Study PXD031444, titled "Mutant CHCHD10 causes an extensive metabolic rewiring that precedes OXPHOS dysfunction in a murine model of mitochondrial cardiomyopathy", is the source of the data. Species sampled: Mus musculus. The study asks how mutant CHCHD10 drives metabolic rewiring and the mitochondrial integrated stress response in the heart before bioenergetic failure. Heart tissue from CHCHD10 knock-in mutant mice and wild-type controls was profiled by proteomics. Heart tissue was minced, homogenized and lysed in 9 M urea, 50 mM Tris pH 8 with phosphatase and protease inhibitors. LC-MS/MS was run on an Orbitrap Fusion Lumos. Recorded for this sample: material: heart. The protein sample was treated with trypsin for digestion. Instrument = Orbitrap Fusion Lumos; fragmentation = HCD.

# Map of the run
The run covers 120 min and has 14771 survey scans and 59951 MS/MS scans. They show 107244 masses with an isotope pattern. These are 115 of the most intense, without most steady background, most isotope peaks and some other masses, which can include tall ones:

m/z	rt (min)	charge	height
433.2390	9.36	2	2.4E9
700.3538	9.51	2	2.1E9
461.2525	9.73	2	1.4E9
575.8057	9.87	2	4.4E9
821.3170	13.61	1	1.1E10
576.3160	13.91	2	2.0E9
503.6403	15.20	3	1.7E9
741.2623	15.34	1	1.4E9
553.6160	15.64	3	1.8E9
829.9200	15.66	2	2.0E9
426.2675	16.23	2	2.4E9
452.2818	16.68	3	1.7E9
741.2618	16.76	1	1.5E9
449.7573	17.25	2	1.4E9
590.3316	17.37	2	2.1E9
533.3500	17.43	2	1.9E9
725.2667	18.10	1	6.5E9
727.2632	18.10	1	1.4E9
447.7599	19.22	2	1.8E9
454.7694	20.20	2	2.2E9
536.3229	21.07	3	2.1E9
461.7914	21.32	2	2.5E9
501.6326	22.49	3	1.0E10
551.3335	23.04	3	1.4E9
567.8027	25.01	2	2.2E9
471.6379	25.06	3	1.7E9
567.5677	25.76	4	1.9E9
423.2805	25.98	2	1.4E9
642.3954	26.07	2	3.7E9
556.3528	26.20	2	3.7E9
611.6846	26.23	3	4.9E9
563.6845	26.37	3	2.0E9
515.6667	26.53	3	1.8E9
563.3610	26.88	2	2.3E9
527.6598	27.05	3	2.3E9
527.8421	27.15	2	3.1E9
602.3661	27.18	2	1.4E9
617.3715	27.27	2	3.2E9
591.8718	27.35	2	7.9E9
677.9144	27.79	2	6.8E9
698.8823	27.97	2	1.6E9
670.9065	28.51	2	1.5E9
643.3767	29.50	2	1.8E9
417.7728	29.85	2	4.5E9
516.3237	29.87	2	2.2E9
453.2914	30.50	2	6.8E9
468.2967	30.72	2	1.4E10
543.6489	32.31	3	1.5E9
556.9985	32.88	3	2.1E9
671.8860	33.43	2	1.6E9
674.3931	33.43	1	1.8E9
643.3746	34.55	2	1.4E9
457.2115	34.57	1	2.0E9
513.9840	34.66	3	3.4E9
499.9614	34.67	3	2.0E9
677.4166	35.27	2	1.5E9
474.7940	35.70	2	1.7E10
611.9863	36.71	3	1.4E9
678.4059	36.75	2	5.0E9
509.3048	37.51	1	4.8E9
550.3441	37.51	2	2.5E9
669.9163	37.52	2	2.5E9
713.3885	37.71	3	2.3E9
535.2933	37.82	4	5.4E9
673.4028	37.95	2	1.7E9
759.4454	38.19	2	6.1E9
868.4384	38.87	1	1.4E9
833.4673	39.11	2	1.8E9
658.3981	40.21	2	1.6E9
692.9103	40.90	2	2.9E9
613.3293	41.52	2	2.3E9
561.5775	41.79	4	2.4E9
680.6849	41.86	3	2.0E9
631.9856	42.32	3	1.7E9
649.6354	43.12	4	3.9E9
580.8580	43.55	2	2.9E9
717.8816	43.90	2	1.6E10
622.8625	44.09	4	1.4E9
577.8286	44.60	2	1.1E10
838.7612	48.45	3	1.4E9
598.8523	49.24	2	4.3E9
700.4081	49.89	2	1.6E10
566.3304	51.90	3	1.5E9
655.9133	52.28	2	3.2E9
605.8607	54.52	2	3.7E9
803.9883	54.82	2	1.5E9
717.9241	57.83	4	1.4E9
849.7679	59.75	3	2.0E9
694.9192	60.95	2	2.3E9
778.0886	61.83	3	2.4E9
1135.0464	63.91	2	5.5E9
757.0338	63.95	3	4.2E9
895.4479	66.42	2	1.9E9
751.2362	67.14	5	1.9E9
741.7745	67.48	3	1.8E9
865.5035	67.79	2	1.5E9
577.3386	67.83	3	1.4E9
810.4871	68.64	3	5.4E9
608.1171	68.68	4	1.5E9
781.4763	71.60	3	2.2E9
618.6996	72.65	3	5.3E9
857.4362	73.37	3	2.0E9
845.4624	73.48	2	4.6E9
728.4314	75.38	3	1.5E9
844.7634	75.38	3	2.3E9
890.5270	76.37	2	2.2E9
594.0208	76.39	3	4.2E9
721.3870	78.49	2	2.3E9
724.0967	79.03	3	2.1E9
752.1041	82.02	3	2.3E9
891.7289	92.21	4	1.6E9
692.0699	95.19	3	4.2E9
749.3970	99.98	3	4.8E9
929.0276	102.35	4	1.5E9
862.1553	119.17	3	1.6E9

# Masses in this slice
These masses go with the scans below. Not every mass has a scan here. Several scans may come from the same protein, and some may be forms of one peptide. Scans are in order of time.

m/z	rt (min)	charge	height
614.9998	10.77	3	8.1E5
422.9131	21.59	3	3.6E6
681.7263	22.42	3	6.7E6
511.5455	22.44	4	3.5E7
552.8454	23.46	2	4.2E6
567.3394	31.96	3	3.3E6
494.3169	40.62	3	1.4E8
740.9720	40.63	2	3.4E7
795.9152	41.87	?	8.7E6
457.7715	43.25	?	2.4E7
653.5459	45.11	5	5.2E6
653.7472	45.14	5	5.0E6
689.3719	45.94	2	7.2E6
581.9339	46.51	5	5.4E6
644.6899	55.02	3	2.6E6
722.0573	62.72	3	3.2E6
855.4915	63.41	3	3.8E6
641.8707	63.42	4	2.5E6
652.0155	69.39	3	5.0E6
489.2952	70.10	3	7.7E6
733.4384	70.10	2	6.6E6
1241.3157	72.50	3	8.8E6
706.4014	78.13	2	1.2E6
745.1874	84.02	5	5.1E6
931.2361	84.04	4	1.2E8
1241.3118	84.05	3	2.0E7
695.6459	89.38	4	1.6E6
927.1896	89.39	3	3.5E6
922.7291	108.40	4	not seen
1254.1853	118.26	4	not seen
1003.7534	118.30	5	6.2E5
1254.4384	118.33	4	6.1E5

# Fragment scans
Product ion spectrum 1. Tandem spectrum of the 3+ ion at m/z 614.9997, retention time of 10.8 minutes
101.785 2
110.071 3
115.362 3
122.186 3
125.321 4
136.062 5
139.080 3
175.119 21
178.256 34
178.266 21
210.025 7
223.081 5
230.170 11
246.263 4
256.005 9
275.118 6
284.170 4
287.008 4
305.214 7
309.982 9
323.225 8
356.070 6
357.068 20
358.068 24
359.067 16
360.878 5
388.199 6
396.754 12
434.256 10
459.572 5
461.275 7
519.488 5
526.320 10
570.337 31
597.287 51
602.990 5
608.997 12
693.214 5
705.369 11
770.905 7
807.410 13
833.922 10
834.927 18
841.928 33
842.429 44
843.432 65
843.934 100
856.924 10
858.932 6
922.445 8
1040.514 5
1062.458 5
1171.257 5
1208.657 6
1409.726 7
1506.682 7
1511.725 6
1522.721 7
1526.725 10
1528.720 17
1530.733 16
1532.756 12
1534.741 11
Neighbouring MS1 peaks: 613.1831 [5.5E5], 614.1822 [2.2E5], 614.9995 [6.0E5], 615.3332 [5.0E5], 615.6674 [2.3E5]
Best candidate: (+304.21)-EGSGTGEEGK(+304.21)QR (confidence 90%)
From: Exocyst complex component 8 (Exoc8, Q6PGF7)
Peak identities:
mz,ion
175.119,y1+
396.754,y4++
461.275,y5++
1208.657,y8+
1409.726,y11+
705.369,y11++
434.256,b1+
922.445,b7+
770.905,b10++
834.927,b11++
608.997,p-H2O+++
305.214,tag ion

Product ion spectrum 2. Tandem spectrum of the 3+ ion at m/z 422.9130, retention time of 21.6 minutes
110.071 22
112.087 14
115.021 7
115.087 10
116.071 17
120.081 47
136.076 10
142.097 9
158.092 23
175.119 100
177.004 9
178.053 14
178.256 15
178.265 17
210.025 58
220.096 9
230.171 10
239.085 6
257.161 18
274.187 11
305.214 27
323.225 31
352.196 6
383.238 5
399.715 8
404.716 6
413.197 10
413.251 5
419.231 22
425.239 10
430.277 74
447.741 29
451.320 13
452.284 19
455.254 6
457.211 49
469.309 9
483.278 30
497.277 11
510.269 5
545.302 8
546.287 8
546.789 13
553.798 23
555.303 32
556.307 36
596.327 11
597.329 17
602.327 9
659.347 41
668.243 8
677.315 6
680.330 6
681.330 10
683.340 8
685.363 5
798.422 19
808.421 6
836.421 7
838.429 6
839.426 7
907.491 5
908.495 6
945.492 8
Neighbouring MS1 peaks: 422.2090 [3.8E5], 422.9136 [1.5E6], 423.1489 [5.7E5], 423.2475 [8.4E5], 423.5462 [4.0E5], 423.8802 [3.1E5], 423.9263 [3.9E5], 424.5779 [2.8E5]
Best candidate: (+304.21)-FRGGDGVVR (confidence 99%)
From: 5-oxoprolinase (Oplah, Q8K010)
Peak identities:
mz,ion
175.119,y1+
274.187,y2+
430.277,y4+
545.302,y5+
602.327,y6+
659.347,y7+
452.284,b1+
419.231,b5++
447.741,b6++
497.277,b7++
158.092,y1-NH3+
257.161,y2-NH3+
413.251,y4-NH3+
798.422,y8-NH3+
399.715,y8-NH3++
112.087,imm R-NH3
120.081,imm F
305.214,tag ion

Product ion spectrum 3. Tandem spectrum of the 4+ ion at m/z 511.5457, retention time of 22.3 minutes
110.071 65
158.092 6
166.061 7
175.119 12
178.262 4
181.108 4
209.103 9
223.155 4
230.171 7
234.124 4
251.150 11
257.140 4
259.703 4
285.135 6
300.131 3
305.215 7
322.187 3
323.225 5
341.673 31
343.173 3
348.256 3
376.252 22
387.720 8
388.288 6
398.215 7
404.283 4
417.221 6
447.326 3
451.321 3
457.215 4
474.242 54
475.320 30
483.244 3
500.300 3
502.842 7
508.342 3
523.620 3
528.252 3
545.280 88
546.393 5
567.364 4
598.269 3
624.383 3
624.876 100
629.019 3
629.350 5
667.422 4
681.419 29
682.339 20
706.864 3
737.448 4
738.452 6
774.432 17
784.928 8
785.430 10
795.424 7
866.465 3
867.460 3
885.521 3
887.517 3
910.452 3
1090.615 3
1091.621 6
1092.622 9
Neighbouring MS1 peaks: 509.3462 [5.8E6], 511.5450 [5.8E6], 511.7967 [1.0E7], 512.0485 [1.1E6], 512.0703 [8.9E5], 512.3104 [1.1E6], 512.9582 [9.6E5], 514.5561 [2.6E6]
Best candidate: (+304.21)-AVPK(+304.21)EDIHAGGGGAR (confidence 99%)
From: Heterogeneous nuclear ribonucleoprotein A0 (Hnrnpa0, Q9CX86)
Peak identities:
mz,ion
175.119,y1+
417.221,y5+
474.242,y6+
545.280,y7+
682.339,y8+
341.673,y8++
795.424,y9+
398.215,y9++
910.452,y10+
784.928,y13++
523.620,y13+++
376.252,b1+
475.320,b2+
502.842,b4++
567.364,b5++
624.876,b6++
681.419,b7++
500.300,b8+++
158.092,y1-NH3+
343.173,y4-NH3+
457.215,y6-NH3+
528.252,y7-NH3+
348.256,a1+
447.326,a2+
181.108,int HA-CO
209.103,int HA
223.155,int IH-CO
251.150,int IH
322.187,int IHA
774.432,int PK(+304.21)ED
887.517,int PK(+304.21)EDI
110.071,imm H
305.215,tag ion
785.430,y13++ M+1

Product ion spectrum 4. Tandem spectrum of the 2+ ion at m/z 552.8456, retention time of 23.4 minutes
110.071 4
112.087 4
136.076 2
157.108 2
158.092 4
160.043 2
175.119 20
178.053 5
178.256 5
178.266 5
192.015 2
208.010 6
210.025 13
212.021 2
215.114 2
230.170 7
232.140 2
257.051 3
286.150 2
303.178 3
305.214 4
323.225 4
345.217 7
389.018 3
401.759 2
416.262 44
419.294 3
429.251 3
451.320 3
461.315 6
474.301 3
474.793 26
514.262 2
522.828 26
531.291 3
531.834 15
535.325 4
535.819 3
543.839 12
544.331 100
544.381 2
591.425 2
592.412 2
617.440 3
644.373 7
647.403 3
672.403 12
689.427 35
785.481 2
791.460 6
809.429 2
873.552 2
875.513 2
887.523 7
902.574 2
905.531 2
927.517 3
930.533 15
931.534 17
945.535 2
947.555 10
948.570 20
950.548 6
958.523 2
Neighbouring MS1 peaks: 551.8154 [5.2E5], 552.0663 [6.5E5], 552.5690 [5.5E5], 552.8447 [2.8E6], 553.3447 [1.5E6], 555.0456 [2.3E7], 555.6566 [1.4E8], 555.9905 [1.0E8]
Best candidate: (+304.21)-RLDLAGR (confidence 50%); (+304.21)-RIDIAGR (confidence 30%); (+304.21)-RLDIAGR (confidence 15%)
I/L variants: identical fragment masses.
From: Actin, aortic smooth muscle (Acta2, P62737) (or a close relative)
Peak identities for the first candidate:
mz,ion
175.119,y1+
232.140,y2+
303.178,y3+
416.262,y4+
531.291,y5+
644.373,y6+
461.315,b1+
689.427,b3+
401.759,b4++
873.552,b5+
157.108,y1-H2O+
158.092,y1-NH3+
215.114,y2-NH3+
286.150,y3-NH3+
514.262,y5-NH3+
672.403,b3-NH3+
785.481,b4-NH3+
543.839,p-H2O++
544.331,p-NH3++
112.087,imm R-NH3
305.214,tag ion

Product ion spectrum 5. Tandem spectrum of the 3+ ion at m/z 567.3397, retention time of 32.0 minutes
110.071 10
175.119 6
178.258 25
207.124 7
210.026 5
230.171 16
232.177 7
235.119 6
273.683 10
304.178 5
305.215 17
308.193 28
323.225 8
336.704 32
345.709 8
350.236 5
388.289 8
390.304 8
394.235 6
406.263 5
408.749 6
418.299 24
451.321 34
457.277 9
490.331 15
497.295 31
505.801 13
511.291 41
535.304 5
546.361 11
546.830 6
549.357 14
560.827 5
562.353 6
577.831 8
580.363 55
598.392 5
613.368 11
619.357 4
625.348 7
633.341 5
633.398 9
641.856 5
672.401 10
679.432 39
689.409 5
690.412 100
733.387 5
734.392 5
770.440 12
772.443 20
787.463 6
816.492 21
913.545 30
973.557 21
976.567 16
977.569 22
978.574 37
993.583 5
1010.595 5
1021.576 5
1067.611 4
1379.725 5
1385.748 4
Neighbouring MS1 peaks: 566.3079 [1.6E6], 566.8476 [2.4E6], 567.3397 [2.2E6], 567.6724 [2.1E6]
Best candidate: (+304.21)-IQSGPPHVEK(+304.21) (confidence 99%)
From: 5-oxoprolinase (Oplah, Q8K010)
Peak identities:
mz,ion
451.321,y1+
580.363,y2+
679.432,y3+
816.492,y4+
408.749,y4++
913.545,y5+
457.277,y5++
1010.595,y6+
505.801,y6++
1067.611,y7+
577.831,y8++
641.856,y9++
418.299,b1+
546.361,b2+
690.412,b4+
787.463,b5+
1021.576,b7+
511.291,b7++
560.827,b8++
625.348,b9++
562.353,y2-H2O+
633.341,y9-NH3++
672.401,b4-H2O+
770.440,b5-NH3+
390.304,a1+
993.583,a7+
207.124,int PH-CO
235.119,int PH
110.071,imm H
305.215,tag ion

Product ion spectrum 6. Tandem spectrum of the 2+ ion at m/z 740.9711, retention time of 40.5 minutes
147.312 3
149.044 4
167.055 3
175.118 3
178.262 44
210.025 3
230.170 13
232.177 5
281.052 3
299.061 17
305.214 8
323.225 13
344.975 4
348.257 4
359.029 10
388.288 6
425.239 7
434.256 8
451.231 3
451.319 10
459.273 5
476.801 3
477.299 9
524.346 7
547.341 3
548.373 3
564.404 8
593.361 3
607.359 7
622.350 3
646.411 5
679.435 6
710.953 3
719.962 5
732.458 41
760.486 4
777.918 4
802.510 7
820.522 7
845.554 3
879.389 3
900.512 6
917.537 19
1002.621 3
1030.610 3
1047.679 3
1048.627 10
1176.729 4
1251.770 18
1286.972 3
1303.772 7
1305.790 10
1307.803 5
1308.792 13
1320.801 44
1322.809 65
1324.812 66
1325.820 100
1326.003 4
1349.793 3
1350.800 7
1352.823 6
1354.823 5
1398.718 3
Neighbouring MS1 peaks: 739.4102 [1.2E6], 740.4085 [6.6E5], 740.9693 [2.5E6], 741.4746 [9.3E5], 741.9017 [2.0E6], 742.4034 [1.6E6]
Best candidate: (+304.21)-EIVRDIK(+304.21) (confidence 95%)
From: Actin, aortic smooth muscle (Acta2, P62737) (or a close relative)
Peak identities:
mz,ion
451.319,y1+
564.404,y2+
679.435,y3+
1047.679,y6+
524.346,y6++
434.256,b1+
547.341,b2+
646.411,b3+
802.510,b4+
917.537,b5+
459.273,b5++
900.512,b5-NH3+
732.458,p-NH3++
305.214,tag ion

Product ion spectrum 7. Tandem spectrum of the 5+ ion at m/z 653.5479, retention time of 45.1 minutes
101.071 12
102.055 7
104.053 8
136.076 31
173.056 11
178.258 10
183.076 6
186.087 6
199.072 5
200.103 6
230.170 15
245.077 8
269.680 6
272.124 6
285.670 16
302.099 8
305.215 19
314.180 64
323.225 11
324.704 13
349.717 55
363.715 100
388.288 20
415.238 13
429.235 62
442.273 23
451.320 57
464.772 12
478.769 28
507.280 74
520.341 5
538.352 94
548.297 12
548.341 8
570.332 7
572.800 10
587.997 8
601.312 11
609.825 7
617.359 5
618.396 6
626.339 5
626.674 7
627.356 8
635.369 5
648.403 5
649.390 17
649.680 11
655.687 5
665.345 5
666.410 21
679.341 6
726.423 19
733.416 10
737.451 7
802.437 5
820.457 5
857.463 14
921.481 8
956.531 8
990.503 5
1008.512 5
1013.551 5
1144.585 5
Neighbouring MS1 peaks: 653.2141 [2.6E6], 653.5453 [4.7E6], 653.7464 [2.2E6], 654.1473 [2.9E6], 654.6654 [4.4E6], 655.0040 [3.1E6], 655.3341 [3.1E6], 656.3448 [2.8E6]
Best candidate: (+304.21)-HQGVMVGMGQK(+304.21)DSYVGDEAQSK(+304.21) (confidence 99%)
From: Actin, aortic smooth muscle (Acta2, P62737) (or a close relative)
Peak identities:
mz,ion
451.320,y1+
538.352,y2+
269.680,y2++
666.410,y3+
737.451,y4+
442.273,b1+
570.332,b2+
285.670,b2++
627.356,b3+
314.180,b3++
726.423,b4+
363.715,b4++
857.463,b5+
429.235,b5++
956.531,b6+
478.769,b6++
1013.551,b7+
507.280,b7++
1144.585,b8+
572.800,b8++
601.312,b9++
665.345,b10++
587.997,b11+++
626.339,b12+++
520.341,y2-H2O+
648.403,y3-H2O+
649.390,y3-NH3+
324.704,y3-H2O++
173.056,int GD
186.087,int QG
200.103,int AQ
245.077,int DE
272.124,int VGD
302.099,int GDE
548.341,int K(+304.21)D
617.359,int K(+304.21)DS-H2O
635.369,int K(+304.21)DS
733.416,int GQK(+304.21)D
101.071,imm Q
102.055,imm E
104.053,imm M
136.076,imm Y
305.215,tag ion
626.674,b12+++ M+1

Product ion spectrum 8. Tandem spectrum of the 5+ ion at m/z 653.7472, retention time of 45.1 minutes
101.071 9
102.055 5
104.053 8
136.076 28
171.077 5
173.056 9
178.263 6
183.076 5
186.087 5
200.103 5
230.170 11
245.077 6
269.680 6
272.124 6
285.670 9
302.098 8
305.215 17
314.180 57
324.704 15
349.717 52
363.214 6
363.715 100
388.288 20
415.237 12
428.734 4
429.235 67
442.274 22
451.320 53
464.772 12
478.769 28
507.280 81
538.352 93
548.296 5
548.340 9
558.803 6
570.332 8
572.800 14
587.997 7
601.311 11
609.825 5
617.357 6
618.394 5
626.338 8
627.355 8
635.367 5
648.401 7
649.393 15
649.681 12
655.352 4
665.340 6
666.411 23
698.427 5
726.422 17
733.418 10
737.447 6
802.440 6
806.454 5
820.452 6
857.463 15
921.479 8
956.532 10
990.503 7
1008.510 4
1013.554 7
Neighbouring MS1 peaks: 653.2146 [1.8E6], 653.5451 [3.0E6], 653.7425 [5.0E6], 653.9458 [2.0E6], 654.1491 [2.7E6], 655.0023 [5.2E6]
Best candidate: (+304.21)-HQGVMVGMGQK(+304.21)DSYVGDEAQSK(+304.21) as its M+1 isotope (confidence 99%)
From: Actin, aortic smooth muscle (Acta2, P62737) (or a close relative)
Peak identities:
mz,ion
451.320,y1+
538.352,y2+
269.680,y2++
666.411,y3+
737.447,y4+
442.274,b1+
570.332,b2+
285.670,b2++
627.355,b3+
314.180,b3++
726.422,b4+
363.715,b4++
857.463,b5+
429.235,b5++
956.532,b6+
478.769,b6++
1013.554,b7+
507.280,b7++
572.800,b8++
601.311,b9++
665.340,b10++
587.997,b11+++
626.338,b12+++
655.352,b13+++
648.401,y3-H2O+
324.704,y3-H2O++
698.427,a4+
173.056,int GD
186.087,int QG
200.103,int AQ
245.077,int DE
272.124,int VGD
302.098,int GDE
548.340,int K(+304.21)D
617.357,int K(+304.21)DS-H2O
635.367,int K(+304.21)DS
733.418,int GQK(+304.21)D
101.071,imm Q
102.055,imm E
104.053,imm M
136.076,imm Y
305.215,tag ion

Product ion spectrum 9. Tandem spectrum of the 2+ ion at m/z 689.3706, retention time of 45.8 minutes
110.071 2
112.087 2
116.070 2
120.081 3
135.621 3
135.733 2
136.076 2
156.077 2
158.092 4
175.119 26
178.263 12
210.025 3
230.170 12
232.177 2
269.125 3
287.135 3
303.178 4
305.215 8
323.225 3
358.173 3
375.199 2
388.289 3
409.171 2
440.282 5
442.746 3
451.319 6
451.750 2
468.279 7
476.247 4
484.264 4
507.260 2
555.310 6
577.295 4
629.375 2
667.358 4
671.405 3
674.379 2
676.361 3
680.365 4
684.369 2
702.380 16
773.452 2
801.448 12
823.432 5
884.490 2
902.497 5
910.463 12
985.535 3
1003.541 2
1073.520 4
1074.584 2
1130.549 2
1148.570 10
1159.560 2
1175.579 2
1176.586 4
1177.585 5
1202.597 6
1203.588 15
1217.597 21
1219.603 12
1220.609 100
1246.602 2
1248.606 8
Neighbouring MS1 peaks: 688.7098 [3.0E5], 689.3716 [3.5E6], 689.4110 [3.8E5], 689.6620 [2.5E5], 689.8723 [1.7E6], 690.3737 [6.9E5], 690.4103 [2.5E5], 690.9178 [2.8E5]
Best candidate: (+304.21)-YSFVTTAER (confidence 99%)
From: Actin, aortic smooth muscle (Acta2, P62737) (or a close relative)
Peak identities:
mz,ion
175.119,y1+
375.199,y3+
476.247,y4+
577.295,y5+
676.361,y6+
823.432,y7+
910.463,y8+
468.279,b1+
555.310,b2+
702.380,b3+
801.448,b4+
902.497,b5+
1003.541,b6+
1074.584,b7+
158.092,y1-NH3+
287.135,y2-NH3+
358.173,y3-NH3+
684.369,b3-H2O+
884.490,b5-H2O+
985.535,b6-H2O+
440.282,a1+
674.379,a3+
773.452,a4+
680.365,p-H2O++
112.087,imm R-NH3
120.081,imm F
136.076,imm Y
305.215,tag ion

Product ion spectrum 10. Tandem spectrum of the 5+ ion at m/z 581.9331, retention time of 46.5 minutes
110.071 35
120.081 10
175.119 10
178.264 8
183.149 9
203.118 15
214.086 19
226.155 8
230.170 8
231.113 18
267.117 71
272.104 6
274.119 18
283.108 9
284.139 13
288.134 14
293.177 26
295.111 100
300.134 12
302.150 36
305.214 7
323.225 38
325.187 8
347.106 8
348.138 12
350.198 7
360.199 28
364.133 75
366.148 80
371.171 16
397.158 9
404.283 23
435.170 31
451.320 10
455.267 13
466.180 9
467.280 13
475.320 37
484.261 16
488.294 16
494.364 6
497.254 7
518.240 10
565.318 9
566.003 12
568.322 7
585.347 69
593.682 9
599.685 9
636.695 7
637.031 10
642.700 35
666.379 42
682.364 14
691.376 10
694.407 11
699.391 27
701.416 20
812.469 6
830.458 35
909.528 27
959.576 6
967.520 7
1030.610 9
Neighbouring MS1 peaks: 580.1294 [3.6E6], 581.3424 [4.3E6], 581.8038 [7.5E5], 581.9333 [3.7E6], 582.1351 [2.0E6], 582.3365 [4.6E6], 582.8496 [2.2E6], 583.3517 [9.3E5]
Best candidate: (+304.21)-VAPEEHPTLLTEAPLNPK(+304.21)ANR (confidence 90%)
From: Actin, aortic smooth muscle (Acta2, P62737) (or a close relative)
Peak identities:
mz,ion
175.119,y1+
360.199,y3+
404.283,b1+
475.320,b2+
701.416,b4+
830.458,b5+
967.520,b6+
484.261,b6++
110.071,imm H
305.214,tag ion

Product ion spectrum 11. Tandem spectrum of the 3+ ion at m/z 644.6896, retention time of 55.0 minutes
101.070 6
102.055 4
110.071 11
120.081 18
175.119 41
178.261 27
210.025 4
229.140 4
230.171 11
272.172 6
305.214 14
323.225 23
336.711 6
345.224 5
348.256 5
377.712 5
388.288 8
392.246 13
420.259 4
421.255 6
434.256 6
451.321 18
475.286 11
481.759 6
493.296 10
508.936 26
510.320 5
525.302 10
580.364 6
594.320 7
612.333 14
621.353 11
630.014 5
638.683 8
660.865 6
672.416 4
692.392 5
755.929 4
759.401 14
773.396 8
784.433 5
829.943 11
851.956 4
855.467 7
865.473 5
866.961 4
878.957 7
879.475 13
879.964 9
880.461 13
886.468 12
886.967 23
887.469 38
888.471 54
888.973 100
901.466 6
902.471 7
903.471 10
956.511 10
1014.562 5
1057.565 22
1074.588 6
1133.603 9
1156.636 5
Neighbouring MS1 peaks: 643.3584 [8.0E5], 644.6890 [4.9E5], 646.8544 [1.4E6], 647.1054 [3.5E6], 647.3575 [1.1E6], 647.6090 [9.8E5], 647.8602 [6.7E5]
Best candidate: (+304.21)-GYSFVTTAEREIVR (confidence 99%)
From: Actin, aortic smooth muscle (Acta2, P62737) (or a close relative)
Peak identities:
mz,ion
175.119,y1+
672.416,y5+
336.711,y5++
1074.588,y9+
660.865,y11++
525.302,b2+
612.333,b3+
759.401,b4+
773.396,b11++
829.943,b12++
879.475,b13++
784.433,y6-NH3+
855.467,y7-NH3+
956.511,y8-NH3+
1057.565,y9-NH3+
1156.636,y10-NH3+
594.320,b3-H2O+
638.683,p-H2O+++
102.055,imm E
120.081,imm F
305.214,tag ion

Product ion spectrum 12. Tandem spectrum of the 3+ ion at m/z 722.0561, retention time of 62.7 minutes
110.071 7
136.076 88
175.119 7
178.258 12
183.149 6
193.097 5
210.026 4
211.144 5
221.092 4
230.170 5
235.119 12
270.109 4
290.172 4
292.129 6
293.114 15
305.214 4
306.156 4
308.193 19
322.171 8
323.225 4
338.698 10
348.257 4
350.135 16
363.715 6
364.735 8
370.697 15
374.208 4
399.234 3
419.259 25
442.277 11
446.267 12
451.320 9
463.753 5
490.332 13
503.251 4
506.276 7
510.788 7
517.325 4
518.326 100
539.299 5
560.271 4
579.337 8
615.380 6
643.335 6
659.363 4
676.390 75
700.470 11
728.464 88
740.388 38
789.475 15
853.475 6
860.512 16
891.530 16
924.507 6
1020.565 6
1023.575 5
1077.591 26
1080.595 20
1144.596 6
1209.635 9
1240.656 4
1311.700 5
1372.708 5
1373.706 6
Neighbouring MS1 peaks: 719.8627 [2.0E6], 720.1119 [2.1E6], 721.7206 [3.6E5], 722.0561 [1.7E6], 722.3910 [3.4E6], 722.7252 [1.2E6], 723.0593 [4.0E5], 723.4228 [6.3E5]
Best candidate: (+304.21)-NVPIYEGYALPHAIM(+15.99)R (confidence 98%)
From: Actin, aortic smooth muscle (Acta2, P62737) (or a close relative)
Peak identities:
mz,ion
175.119,y1+
506.276,y4+
643.335,y5+
322.171,y5++
740.388,y6+
370.697,y6++
853.475,y7+
924.507,y8+
1144.596,y10+
419.259,b1+
518.326,b2+
615.380,b3+
728.464,b4+
891.530,b5+
1020.565,b6+
1077.591,b7+
1240.656,b8+
1311.700,b9+
442.277,y4-CH4SO+
579.337,y5-CH4SO+
290.172,y5-CH4SO++
676.390,y6-CH4SO+
338.698,y6-CH4SO++
789.475,y7-CH4SO+
860.512,y8-CH4SO+
1023.575,y9-CH4SO+
1080.595,y10-CH4SO+
1209.635,y11-CH4SO+
1372.708,y12-CH4SO+
490.332,a2+
700.470,a4+
183.149,int PI-CO
193.097,int GY-CO
211.144,int PI
221.092,int GY
235.119,int PH
292.129,int GYA
293.114,int YE
306.156,int PHA
350.135,int YEG
374.208,int PIY
503.251,int PIYE
560.271,int PIYEG
110.071,imm H
136.076,imm Y
305.214,tag ion
1373.706,y12-CH4SO+ M+1

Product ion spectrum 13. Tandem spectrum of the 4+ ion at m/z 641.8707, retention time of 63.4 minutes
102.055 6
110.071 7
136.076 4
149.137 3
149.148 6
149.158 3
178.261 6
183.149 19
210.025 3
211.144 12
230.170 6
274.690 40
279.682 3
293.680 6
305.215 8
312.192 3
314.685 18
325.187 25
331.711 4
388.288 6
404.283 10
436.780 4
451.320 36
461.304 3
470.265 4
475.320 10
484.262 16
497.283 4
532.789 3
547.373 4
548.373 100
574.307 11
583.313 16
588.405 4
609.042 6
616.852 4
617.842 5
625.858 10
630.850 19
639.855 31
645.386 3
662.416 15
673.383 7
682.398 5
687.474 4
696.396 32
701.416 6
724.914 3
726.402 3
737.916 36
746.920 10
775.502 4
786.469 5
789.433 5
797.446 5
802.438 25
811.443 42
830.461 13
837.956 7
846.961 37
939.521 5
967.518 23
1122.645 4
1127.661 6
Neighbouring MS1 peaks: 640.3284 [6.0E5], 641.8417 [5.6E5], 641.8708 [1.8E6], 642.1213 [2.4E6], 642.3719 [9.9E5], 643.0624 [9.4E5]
Compared with scan 10, the neutral mass is about 341.18 Da lighter. Recurring here: that scan's b1+, b2+, b4+, b5+, b6+ and b6++.
Best candidate: (+304.21)-VAPEEHPTLLTEAPLNPK(+304.21) (confidence 99%)
From: Actin, aortic smooth muscle (Acta2, P62737) (or a close relative)
Peak identities:
mz,ion
451.320,y1+
548.373,y2+
274.690,y2++
662.416,y3+
331.711,y3++
775.502,y4+
436.780,y5++
404.283,b1+
475.320,b2+
701.416,b4+
830.461,b5+
967.518,b6+
484.262,b6++
532.789,b7++
583.313,b8++
639.855,b9++
696.396,b10++
746.920,b11++
811.443,b12++
846.961,b13++
645.386,y3-NH3+
574.307,b8-H2O++
630.850,b9-H2O++
737.916,b11-H2O++
802.438,b12-H2O++
837.956,b13-H2O++
939.521,a6+
183.149,int PL-CO
211.144,int PL
312.192,int PTL
325.187,int PLN
102.055,imm E
110.071,imm H
305.215,tag ion

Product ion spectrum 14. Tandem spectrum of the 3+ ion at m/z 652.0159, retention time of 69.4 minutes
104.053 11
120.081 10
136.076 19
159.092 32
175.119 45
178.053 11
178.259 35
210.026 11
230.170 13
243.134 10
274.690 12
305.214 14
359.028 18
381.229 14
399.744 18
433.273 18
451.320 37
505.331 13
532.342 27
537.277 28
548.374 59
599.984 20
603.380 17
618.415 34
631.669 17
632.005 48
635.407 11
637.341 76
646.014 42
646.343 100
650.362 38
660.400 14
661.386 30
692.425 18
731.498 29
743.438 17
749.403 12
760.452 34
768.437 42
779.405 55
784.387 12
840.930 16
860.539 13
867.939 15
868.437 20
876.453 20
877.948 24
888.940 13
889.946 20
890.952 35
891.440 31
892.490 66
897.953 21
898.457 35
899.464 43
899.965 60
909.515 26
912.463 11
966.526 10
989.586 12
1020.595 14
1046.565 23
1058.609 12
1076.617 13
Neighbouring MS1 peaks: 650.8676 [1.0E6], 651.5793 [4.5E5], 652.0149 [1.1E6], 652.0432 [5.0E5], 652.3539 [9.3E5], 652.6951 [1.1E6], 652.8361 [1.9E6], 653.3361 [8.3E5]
Best candidate: (+304.21)-GYSFVTTAEREIVR with a sodium ion in place of a proton (+21.982 Da) (unlocalised) (confidence 25%); anything else (confidence 75%)
From: Actin, aortic smooth muscle (Acta2, P62737) (or a close relative), if the peptide is right
Peak identities:
mz,ion
175.119,y1+
784.387,b11++
840.930,b12++
876.453,y7-H2O+
646.014,p-H2O+++
646.343,p-NH3+++
120.081,imm F
136.076,imm Y
305.214,tag ion

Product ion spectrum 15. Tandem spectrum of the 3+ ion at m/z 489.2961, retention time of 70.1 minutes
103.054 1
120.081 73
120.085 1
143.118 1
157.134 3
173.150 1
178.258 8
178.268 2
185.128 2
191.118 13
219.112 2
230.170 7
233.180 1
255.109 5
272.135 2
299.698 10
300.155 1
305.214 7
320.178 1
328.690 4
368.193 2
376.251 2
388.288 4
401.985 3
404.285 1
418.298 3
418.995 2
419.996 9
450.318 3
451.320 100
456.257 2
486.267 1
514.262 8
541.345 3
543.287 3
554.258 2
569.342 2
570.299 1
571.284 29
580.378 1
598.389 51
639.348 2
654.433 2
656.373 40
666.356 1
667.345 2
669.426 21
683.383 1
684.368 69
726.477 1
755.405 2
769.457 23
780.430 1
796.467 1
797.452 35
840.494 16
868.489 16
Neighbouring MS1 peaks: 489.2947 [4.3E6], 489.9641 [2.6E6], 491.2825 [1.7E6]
Best candidate: DRLEGLLAFK(+304.21) (confidence 99%)
From: Methylglutaconyl-CoA hydratase, mitochondrial (Auh, Q9JLZ3)
Peak identities:
mz,ion
451.320,y1+
598.389,y2+
299.698,y2++
669.426,y3+
272.135,b2+
514.262,b4+
571.284,b5+
684.368,b6+
797.452,b7+
868.489,b8+
580.378,y2-H2O+
255.109,b2-NH3+
368.193,b3-NH3+
554.258,b5-NH3+
666.356,b6-H2O+
667.345,b6-NH3+
780.430,b7-NH3+
486.267,a4+
543.287,a5+
656.373,a6+
769.457,a7+
840.494,a8+
157.134,int LA-CO
185.128,int LA
191.118,int AF-CO
219.112,int AF
300.155,int LEG
456.257,int RLEG
120.081,imm F
305.214,tag ion

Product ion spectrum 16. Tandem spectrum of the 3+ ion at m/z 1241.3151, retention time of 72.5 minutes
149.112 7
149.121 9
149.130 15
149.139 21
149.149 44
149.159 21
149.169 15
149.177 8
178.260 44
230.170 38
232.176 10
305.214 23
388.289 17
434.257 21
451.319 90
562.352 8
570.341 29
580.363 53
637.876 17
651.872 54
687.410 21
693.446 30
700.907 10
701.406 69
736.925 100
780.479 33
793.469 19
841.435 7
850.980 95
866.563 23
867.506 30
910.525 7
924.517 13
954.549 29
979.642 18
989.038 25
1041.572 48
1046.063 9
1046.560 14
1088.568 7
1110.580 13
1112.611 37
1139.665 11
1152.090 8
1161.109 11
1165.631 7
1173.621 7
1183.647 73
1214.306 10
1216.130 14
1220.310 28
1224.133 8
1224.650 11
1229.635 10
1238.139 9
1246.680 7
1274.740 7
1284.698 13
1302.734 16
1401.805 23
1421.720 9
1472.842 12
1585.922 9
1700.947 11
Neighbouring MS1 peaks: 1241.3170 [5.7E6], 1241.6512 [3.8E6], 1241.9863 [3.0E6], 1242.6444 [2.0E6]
Best candidate: (+304.21)-EK(+304.21)LC(+57.02)YVALDFENEM(+15.99)ATAASSSSLEK(+304.21) (confidence 99%)
From: Actin, aortic smooth muscle (Acta2, P62737) (or a close relative)
Peak identities:
mz,ion
451.319,y1+
580.363,y2+
693.446,y3+
780.479,y4+
867.506,y5+
954.549,y6+
1041.572,y7+
1112.611,y8+
1183.647,y9+
1284.698,y10+
434.257,b1+
866.563,b2+
979.642,b3+
1139.665,b4+
570.341,b4++
1302.734,b5+
651.872,b5++
1401.805,b6+
701.406,b6++
1472.842,b7+
736.925,b7++
1585.922,b8+
793.469,b8++
1700.947,b9+
850.980,b9++
924.517,b10++
989.038,b11++
1046.063,b12++
1110.580,b13++
562.352,y2-H2O+
1165.631,y9-H2O+
1274.740,a5+
305.214,tag ion
1046.560,b12++ M+1

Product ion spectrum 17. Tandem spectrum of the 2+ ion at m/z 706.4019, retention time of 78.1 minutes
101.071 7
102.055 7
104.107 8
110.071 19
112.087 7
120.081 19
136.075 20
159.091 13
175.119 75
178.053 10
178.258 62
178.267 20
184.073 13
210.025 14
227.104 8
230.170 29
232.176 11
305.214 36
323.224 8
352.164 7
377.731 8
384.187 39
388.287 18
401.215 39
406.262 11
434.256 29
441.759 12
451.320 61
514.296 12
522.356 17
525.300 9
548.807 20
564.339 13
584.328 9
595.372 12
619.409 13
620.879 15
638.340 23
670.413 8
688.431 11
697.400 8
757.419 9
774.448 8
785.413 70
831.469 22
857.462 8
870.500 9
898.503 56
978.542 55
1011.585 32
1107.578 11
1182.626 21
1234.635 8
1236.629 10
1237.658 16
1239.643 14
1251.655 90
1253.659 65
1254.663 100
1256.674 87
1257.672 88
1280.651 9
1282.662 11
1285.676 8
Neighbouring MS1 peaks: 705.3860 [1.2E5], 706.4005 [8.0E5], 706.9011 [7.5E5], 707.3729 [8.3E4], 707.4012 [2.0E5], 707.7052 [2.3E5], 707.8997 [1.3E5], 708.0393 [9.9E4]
Best candidate: (+304.21)-EFGFIIPER (confidence 99%)
From: 5-oxoprolinase (Oplah, Q8K010)
Peak identities:
mz,ion
175.119,y1+
401.215,y3+
514.296,y4+
774.448,y6+
831.469,y7+
978.542,y8+
434.256,b1+
638.340,b3+
785.413,b4+
898.503,b5+
1011.585,b6+
1237.658,b8+
384.187,y3-NH3+
757.419,y6-NH3+
406.262,a1+
870.500,a5+
697.400,p-H2O++
352.164,int FGF
102.055,imm E
112.087,imm R-NH3
120.081,imm F
305.214,tag ion

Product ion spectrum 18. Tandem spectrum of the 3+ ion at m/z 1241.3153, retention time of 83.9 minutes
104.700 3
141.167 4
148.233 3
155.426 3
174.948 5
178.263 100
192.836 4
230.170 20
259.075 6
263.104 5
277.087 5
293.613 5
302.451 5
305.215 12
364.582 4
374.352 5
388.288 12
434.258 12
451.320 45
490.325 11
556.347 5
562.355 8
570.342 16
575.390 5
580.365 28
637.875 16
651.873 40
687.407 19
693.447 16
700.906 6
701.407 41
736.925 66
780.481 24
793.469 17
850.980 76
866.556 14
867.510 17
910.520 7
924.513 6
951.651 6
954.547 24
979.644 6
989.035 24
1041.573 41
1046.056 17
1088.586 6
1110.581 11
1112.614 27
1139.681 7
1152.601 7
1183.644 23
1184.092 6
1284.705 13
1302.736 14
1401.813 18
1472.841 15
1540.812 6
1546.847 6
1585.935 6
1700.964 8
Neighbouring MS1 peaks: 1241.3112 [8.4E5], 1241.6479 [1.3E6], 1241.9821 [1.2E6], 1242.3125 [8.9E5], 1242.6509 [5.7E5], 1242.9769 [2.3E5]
The same precursor as scan 16, but 11 min later. The peaks in common include scan 16's y3+, y4+, y5+, y6+, y7+, y8+, y9+ and y10+.
Best candidate: (+304.21)-EK(+304.21)LC(+57.02)YVALDFENEM(+15.99)ATAASSSSLEK(+304.21) (confidence 99%)
From: Actin, aortic smooth muscle (Acta2, P62737) (or a close relative)
Peak identities:
mz,ion
451.320,y1+
580.365,y2+
693.447,y3+
780.481,y4+
867.510,y5+
954.547,y6+
1041.573,y7+
1112.614,y8+
1183.644,y9+
1284.705,y10+
434.258,b1+
866.556,b2+
979.644,b3+
490.325,b3++
1139.681,b4+
570.342,b4++
1302.736,b5+
651.873,b5++
1401.813,b6+
701.407,b6++
1472.841,b7+
736.925,b7++
1585.935,b8+
793.469,b8++
1700.964,b9+
850.980,b9++
924.513,b10++
989.035,b11++
1046.056,b12++
1110.581,b13++
1184.092,b14++
562.355,y2-H2O+
951.651,a3+
259.075,int EM(+15.99)-H2O
263.104,int DF
277.087,int EM(+15.99)
305.215,tag ion

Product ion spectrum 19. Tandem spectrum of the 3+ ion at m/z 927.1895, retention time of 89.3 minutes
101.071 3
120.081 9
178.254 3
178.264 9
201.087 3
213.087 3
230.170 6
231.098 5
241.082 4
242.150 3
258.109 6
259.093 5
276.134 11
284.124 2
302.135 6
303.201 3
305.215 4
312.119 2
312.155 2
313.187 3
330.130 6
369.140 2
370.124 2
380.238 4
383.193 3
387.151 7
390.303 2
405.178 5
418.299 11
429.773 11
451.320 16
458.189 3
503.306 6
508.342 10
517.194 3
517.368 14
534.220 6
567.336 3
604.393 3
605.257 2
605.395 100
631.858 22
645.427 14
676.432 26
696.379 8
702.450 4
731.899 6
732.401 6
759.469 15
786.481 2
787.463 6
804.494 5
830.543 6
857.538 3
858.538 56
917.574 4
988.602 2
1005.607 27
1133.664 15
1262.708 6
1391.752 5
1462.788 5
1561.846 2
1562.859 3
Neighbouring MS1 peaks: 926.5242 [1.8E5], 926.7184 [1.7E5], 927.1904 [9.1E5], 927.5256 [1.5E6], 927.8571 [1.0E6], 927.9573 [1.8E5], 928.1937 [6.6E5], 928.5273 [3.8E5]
Best candidate: (+304.21)-LVQGGVFQEEAVTEALQAPGK(+304.21) (confidence 99%)
From: 5-oxoprolinase (Oplah, Q8K010)
Peak identities:
mz,ion
451.320,y1+
508.342,y2+
605.395,y3+
303.201,y3++
676.432,y4+
804.494,y5+
917.574,y6+
418.299,b1+
517.368,b2+
645.427,b3+
702.450,b4+
759.469,b5+
858.538,b6+
1005.607,b7+
1133.664,b8+
1262.708,b9+
1391.752,b10+
1462.788,b11+
1561.846,b12+
787.463,y5-NH3+
390.303,a1+
830.543,a6+
201.087,int EA
213.087,int TE-H2O
231.098,int TE
241.082,int EE-H2O
242.150,int LQ
258.109,int QE
259.093,int EE
276.134,int FQ
284.124,int TEA-H2O
302.135,int TEA
312.119,int EEA-H2O
313.187,int ALQ
330.130,int EEA
369.140,int QEE-H2O
387.151,int QEE
405.178,int FQE
458.189,int QEEA
534.220,int FQEE
101.071,imm Q
120.081,imm F
305.215,tag ion
1562.859,b12+ M+1

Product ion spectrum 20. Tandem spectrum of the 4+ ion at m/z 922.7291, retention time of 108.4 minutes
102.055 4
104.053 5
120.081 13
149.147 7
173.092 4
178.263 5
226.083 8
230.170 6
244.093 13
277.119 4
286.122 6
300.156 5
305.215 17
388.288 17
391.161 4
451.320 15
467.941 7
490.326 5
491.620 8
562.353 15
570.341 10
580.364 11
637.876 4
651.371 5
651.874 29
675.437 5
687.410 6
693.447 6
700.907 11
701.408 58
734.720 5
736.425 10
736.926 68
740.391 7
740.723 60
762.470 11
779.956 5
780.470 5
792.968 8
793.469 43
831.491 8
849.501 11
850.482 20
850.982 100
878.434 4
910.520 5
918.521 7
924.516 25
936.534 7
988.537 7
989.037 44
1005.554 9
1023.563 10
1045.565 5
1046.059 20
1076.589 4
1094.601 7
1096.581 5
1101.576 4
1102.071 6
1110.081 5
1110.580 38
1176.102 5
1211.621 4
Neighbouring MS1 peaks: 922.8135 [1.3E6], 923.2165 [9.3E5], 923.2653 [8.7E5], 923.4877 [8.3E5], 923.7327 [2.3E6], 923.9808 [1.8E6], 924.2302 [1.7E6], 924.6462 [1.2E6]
Best candidate: (+304.21)-EK(+304.21)LC(+57.02)YVALDFENEMATAASSSS(-18.01)LEK(+304.21) (confidence 45%); (+304.21)-EK(+304.21)LC(+57.02)YVALDFENEMATAASSS(-18.01)SLEK(+304.21) (confidence 30%); (+304.21)-EK(+304.21)LC(+57.02)YVALDFENEMATAASSSSLE(-18.01)K(+304.21) (confidence 10%); anything else (confidence 15%)
The fragments leave the site open.
From: Actin, aortic smooth muscle (Acta2, P62737) (or a close relative)
Peak identities for the first candidate:
mz,ion
451.320,y1+
580.364,y2+
693.447,y3+
762.470,y4+
849.501,y5+
936.534,y6+
1023.563,y7+
1094.601,y8+
490.326,b3++
570.341,b4++
651.874,b5++
701.408,b6++
736.926,b7++
793.469,b8++
850.982,b9++
924.516,b10++
989.037,b11++
1046.059,b12++
1110.580,b13++
1176.102,b14++
1211.621,b15++
562.353,y2-H2O+
675.437,y3-H2O+
831.491,y5-H2O+
918.521,y6-H2O+
1005.554,y7-H2O+
1076.589,y8-H2O+
1101.576,b13-H2O++
1102.071,b13-NH3++
173.092,int AT
226.083,int EN-H2O
244.093,int EN
277.119,int FE
300.156,int ALD
391.161,int FEN
102.055,imm E
104.053,imm M
120.081,imm F
305.215,tag ion

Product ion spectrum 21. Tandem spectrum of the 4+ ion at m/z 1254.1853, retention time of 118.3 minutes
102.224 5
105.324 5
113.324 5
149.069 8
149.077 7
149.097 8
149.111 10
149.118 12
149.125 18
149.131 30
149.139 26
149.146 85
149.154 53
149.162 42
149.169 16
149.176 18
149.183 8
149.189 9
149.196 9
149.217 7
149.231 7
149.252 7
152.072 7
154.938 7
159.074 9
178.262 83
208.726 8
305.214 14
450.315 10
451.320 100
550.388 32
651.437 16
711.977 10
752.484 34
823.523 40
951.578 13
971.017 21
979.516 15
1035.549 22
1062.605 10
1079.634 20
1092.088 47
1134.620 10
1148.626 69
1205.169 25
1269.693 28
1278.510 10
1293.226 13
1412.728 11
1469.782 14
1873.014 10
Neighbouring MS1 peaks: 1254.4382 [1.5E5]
Best candidate: (+304.21)-TGVAC(+57.02)SVSQAQK(+304.21)DELILEGNDIELVSNSAALIQQATTVK(+304.21) (confidence 90%)
From: Large ribosomal subunit protein uL6 (Rpl9, P51410)
Peak identities:
mz,ion
451.320,y1+
550.388,y2+
651.437,y3+
752.484,y4+
823.523,y5+
951.578,y6+
1079.634,y7+
979.516,b7+
971.017,b13++
1035.549,b14++
1092.088,b15++
1148.626,b16++
1205.169,b17++
1269.693,b18++
1412.728,b21++
1062.605,y7-NH3+
305.214,tag ion

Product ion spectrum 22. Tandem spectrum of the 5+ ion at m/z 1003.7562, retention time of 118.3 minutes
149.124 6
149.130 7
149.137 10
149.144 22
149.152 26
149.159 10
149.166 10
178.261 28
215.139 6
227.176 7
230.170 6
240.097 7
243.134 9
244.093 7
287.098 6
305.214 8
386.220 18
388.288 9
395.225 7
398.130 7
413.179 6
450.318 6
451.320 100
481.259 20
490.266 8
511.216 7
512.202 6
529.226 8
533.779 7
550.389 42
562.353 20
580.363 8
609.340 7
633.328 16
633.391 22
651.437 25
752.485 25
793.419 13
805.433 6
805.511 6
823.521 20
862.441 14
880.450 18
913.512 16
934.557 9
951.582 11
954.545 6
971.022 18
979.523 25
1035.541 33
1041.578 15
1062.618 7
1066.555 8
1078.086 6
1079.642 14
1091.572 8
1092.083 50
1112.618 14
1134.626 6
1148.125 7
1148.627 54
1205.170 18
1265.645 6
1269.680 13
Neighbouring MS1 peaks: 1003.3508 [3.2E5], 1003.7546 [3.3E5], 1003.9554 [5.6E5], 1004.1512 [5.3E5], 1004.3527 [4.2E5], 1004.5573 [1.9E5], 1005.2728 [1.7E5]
Best candidate: (+304.21)-TGVAC(+57.02)SVSQAQK(+304.21)DELILEGNDIELVSNSAALIQQATTVK(+304.21) as its M+1 isotope (confidence 90%)
From: Large ribosomal subunit protein uL6 (Rpl9, P51410)
Peak identities:
mz,ion
451.320,y1+
550.389,y2+
651.437,y3+
752.485,y4+
823.521,y5+
951.582,y6+
1079.642,y7+
562.353,b3+
633.391,b4+
793.419,b5+
880.450,b6+
979.523,b7+
1066.555,b8+
1265.645,b10+
913.512,b12++
971.022,b13++
1035.541,b14++
1092.083,b15++
1148.627,b16++
1205.170,b17++
1269.680,b18++
805.511,y5-H2O+
934.557,y6-NH3+
1062.618,y7-NH3+
862.441,b6-H2O+
215.139,int EL-CO
227.176,int LI
243.134,int EL
287.098,int GND
805.433,int QK(+304.21)DE
305.214,tag ion

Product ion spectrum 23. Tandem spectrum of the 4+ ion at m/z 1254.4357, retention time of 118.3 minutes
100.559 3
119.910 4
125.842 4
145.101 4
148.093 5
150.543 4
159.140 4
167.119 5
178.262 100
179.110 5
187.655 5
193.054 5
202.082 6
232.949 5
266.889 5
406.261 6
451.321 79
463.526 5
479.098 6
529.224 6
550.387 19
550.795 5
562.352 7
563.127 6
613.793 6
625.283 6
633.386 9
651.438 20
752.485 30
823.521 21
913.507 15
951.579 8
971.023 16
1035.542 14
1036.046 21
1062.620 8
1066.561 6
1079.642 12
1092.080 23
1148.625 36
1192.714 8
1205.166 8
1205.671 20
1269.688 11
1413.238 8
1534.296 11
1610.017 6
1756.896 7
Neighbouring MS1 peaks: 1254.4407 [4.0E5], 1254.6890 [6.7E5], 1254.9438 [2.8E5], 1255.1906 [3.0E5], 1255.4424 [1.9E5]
Relative to scan 21, the neutral mass is about 1.00 Da heavier. Recurring here: that scan's b18++, y1+, y2+, y3+, y4+, y5+, y6+ and y7+. Shifted by that mass, divided by the ion's charge: scan 21's b21++ to 1413.238.
Best candidate: (+304.21)-TGVAC(+57.02)SVSQAQK(+304.21)DELILEGN(+0.98)DIELVSNSAALIQQATTVK(+304.21) (confidence 75%); (+304.21)-TGVAC(+57.02)SVSQAQK(+304.21)DELILEGNDIELVSNSAALIQQATTVK(+304.21) as its M+1 isotope (confidence 5%); (+304.21)-TGVAC(+57.02)SVSQAQK(+304.21)DELILEGNDIELVSN(+0.98)SAALIQQATTVK(+304.21) (confidence 5%)
A deamidated peptide is hard to tell from a heavier isotope of the unmodified one.
From: Large ribosomal subunit protein uL6 (Rpl9, P51410)
Peak identities for the first candidate:
mz,ion
451.321,y1+
550.387,y2+
651.438,y3+
752.485,y4+
823.521,y5+
951.579,y6+
1079.642,y7+
1192.714,y8+
406.261,b1+
562.352,b3+
633.386,b4+
1066.561,b8+
913.507,b12++
971.023,b13++
1035.542,b14++
1092.080,b15++
1148.625,b16++
1205.166,b17++
1269.688,b18++
1413.238,b21++
1534.296,b23++
1062.620,y7-NH3+
202.082,int SN
1036.046,b14++ M+1
1205.671,b17++ M+1

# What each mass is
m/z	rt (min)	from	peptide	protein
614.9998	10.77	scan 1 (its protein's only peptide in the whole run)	(+304.21)-EGSGTGEEGK(+304.21)QR	Exoc8 (rests on one peptide)
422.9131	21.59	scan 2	(+304.21)-FRGGDGVVR	Oplah
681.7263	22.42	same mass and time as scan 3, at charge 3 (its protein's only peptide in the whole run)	(+304.21)-AVPK(+304.21)EDIHAGGGGAR	Hnrnpa0 (rests on one peptide)
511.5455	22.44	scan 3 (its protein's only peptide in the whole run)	(+304.21)-AVPK(+304.21)EDIHAGGGGAR	Hnrnpa0 (rests on one peptide)
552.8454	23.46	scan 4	(+304.21)-RLDLAGR (I or L uncertain)	Acta2 (or a close relative)
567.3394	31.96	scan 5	(+304.21)-IQSGPPHVEK(+304.21)	Oplah
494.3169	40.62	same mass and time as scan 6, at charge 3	(+304.21)-EIVRDIK(+304.21)	Acta2 (or a close relative)
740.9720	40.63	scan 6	(+304.21)-EIVRDIK(+304.21)	Acta2 (or a close relative)
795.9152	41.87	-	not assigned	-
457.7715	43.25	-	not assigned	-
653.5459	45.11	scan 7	(+304.21)-HQGVMVGMGQK(+304.21)DSYVGDEAQSK(+304.21)	Acta2 (or a close relative)
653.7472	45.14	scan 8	(+304.21)-HQGVMVGMGQK(+304.21)DSYVGDEAQSK(+304.21) as its M+1 isotope	Acta2 (or a close relative)
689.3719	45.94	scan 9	(+304.21)-YSFVTTAER	Acta2 (or a close relative)
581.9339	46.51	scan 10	(+304.21)-VAPEEHPTLLTEAPLNPK(+304.21)ANR	Acta2 (or a close relative)
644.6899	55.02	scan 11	(+304.21)-GYSFVTTAEREIVR	Acta2 (or a close relative)
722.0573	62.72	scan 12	(+304.21)-NVPIYEGYALPHAIM(+15.99)R	Acta2 (or a close relative)
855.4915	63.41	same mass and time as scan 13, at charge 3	(+304.21)-VAPEEHPTLLTEAPLNPK(+304.21)	Acta2 (or a close relative)
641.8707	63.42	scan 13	(+304.21)-VAPEEHPTLLTEAPLNPK(+304.21)	Acta2 (or a close relative)
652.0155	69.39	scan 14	(+304.21)-GYSFVTTAEREIVR, carrying a sodium ion in place of a proton (+21.982 Da) at an undetermined site (only a guess)	Acta2 (or a close relative), if the peptide is right
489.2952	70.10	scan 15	DRLEGLLAFK(+304.21)	Auh
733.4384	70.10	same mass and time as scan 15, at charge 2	DRLEGLLAFK(+304.21)	Auh
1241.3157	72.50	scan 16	(+304.21)-EK(+304.21)LC(+57.02)YVALDFENEM(+15.99)ATAASSSSLEK(+304.21)	Acta2 (or a close relative)
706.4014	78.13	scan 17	(+304.21)-EFGFIIPER	Oplah
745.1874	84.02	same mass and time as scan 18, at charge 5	(+304.21)-EK(+304.21)LC(+57.02)YVALDFENEM(+15.99)ATAASSSSLEK(+304.21)	Acta2 (or a close relative)
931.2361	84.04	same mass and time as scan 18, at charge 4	(+304.21)-EK(+304.21)LC(+57.02)YVALDFENEM(+15.99)ATAASSSSLEK(+304.21)	Acta2 (or a close relative)
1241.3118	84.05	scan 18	(+304.21)-EK(+304.21)LC(+57.02)YVALDFENEM(+15.99)ATAASSSSLEK(+304.21)	Acta2 (or a close relative)
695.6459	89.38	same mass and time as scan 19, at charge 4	(+304.21)-LVQGGVFQEEAVTEALQAPGK(+304.21)	Oplah
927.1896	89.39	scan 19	(+304.21)-LVQGGVFQEEAVTEALQAPGK(+304.21)	Oplah
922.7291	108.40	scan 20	(+304.21)-EK(+304.21)LC(+57.02)YVALDFENEMATAASSSS(-18.01)LEK(+304.21) (site uncertain)	Acta2 (or a close relative)
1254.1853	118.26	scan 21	(+304.21)-TGVAC(+57.02)SVSQAQK(+304.21)DELILEGNDIELVSNSAALIQQATTVK(+304.21)	Rpl9
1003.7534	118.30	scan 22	(+304.21)-TGVAC(+57.02)SVSQAQK(+304.21)DELILEGNDIELVSNSAALIQQATTVK(+304.21) as its M+1 isotope	Rpl9
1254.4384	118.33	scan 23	(+304.21)-TGVAC(+57.02)SVSQAQK(+304.21)DELILEGN(+0.98)DIELVSNSAALIQQATTVK(+304.21) (uncertain)	Rpl9

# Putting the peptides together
- Scans 2, 5, 17 and 19: 4 peptides of 5-oxoprolinase (Oplah, Q8K010). These scans cover residues 619-627, 652-661, 886-906 and 1174-1182 of its 1288 residues.
- Scans 4, 6, 7, 8, 9, 10, 11, 12, 13, 16, 18 and 20: 9 peptides of Actin, aortic smooth muscle (Acta2, P62737). These scans cover residues 42-63, 98-118, 164-185 and 199-240 of its 377 residues. Each could also come from a close relative. Scan 14 may belong here too.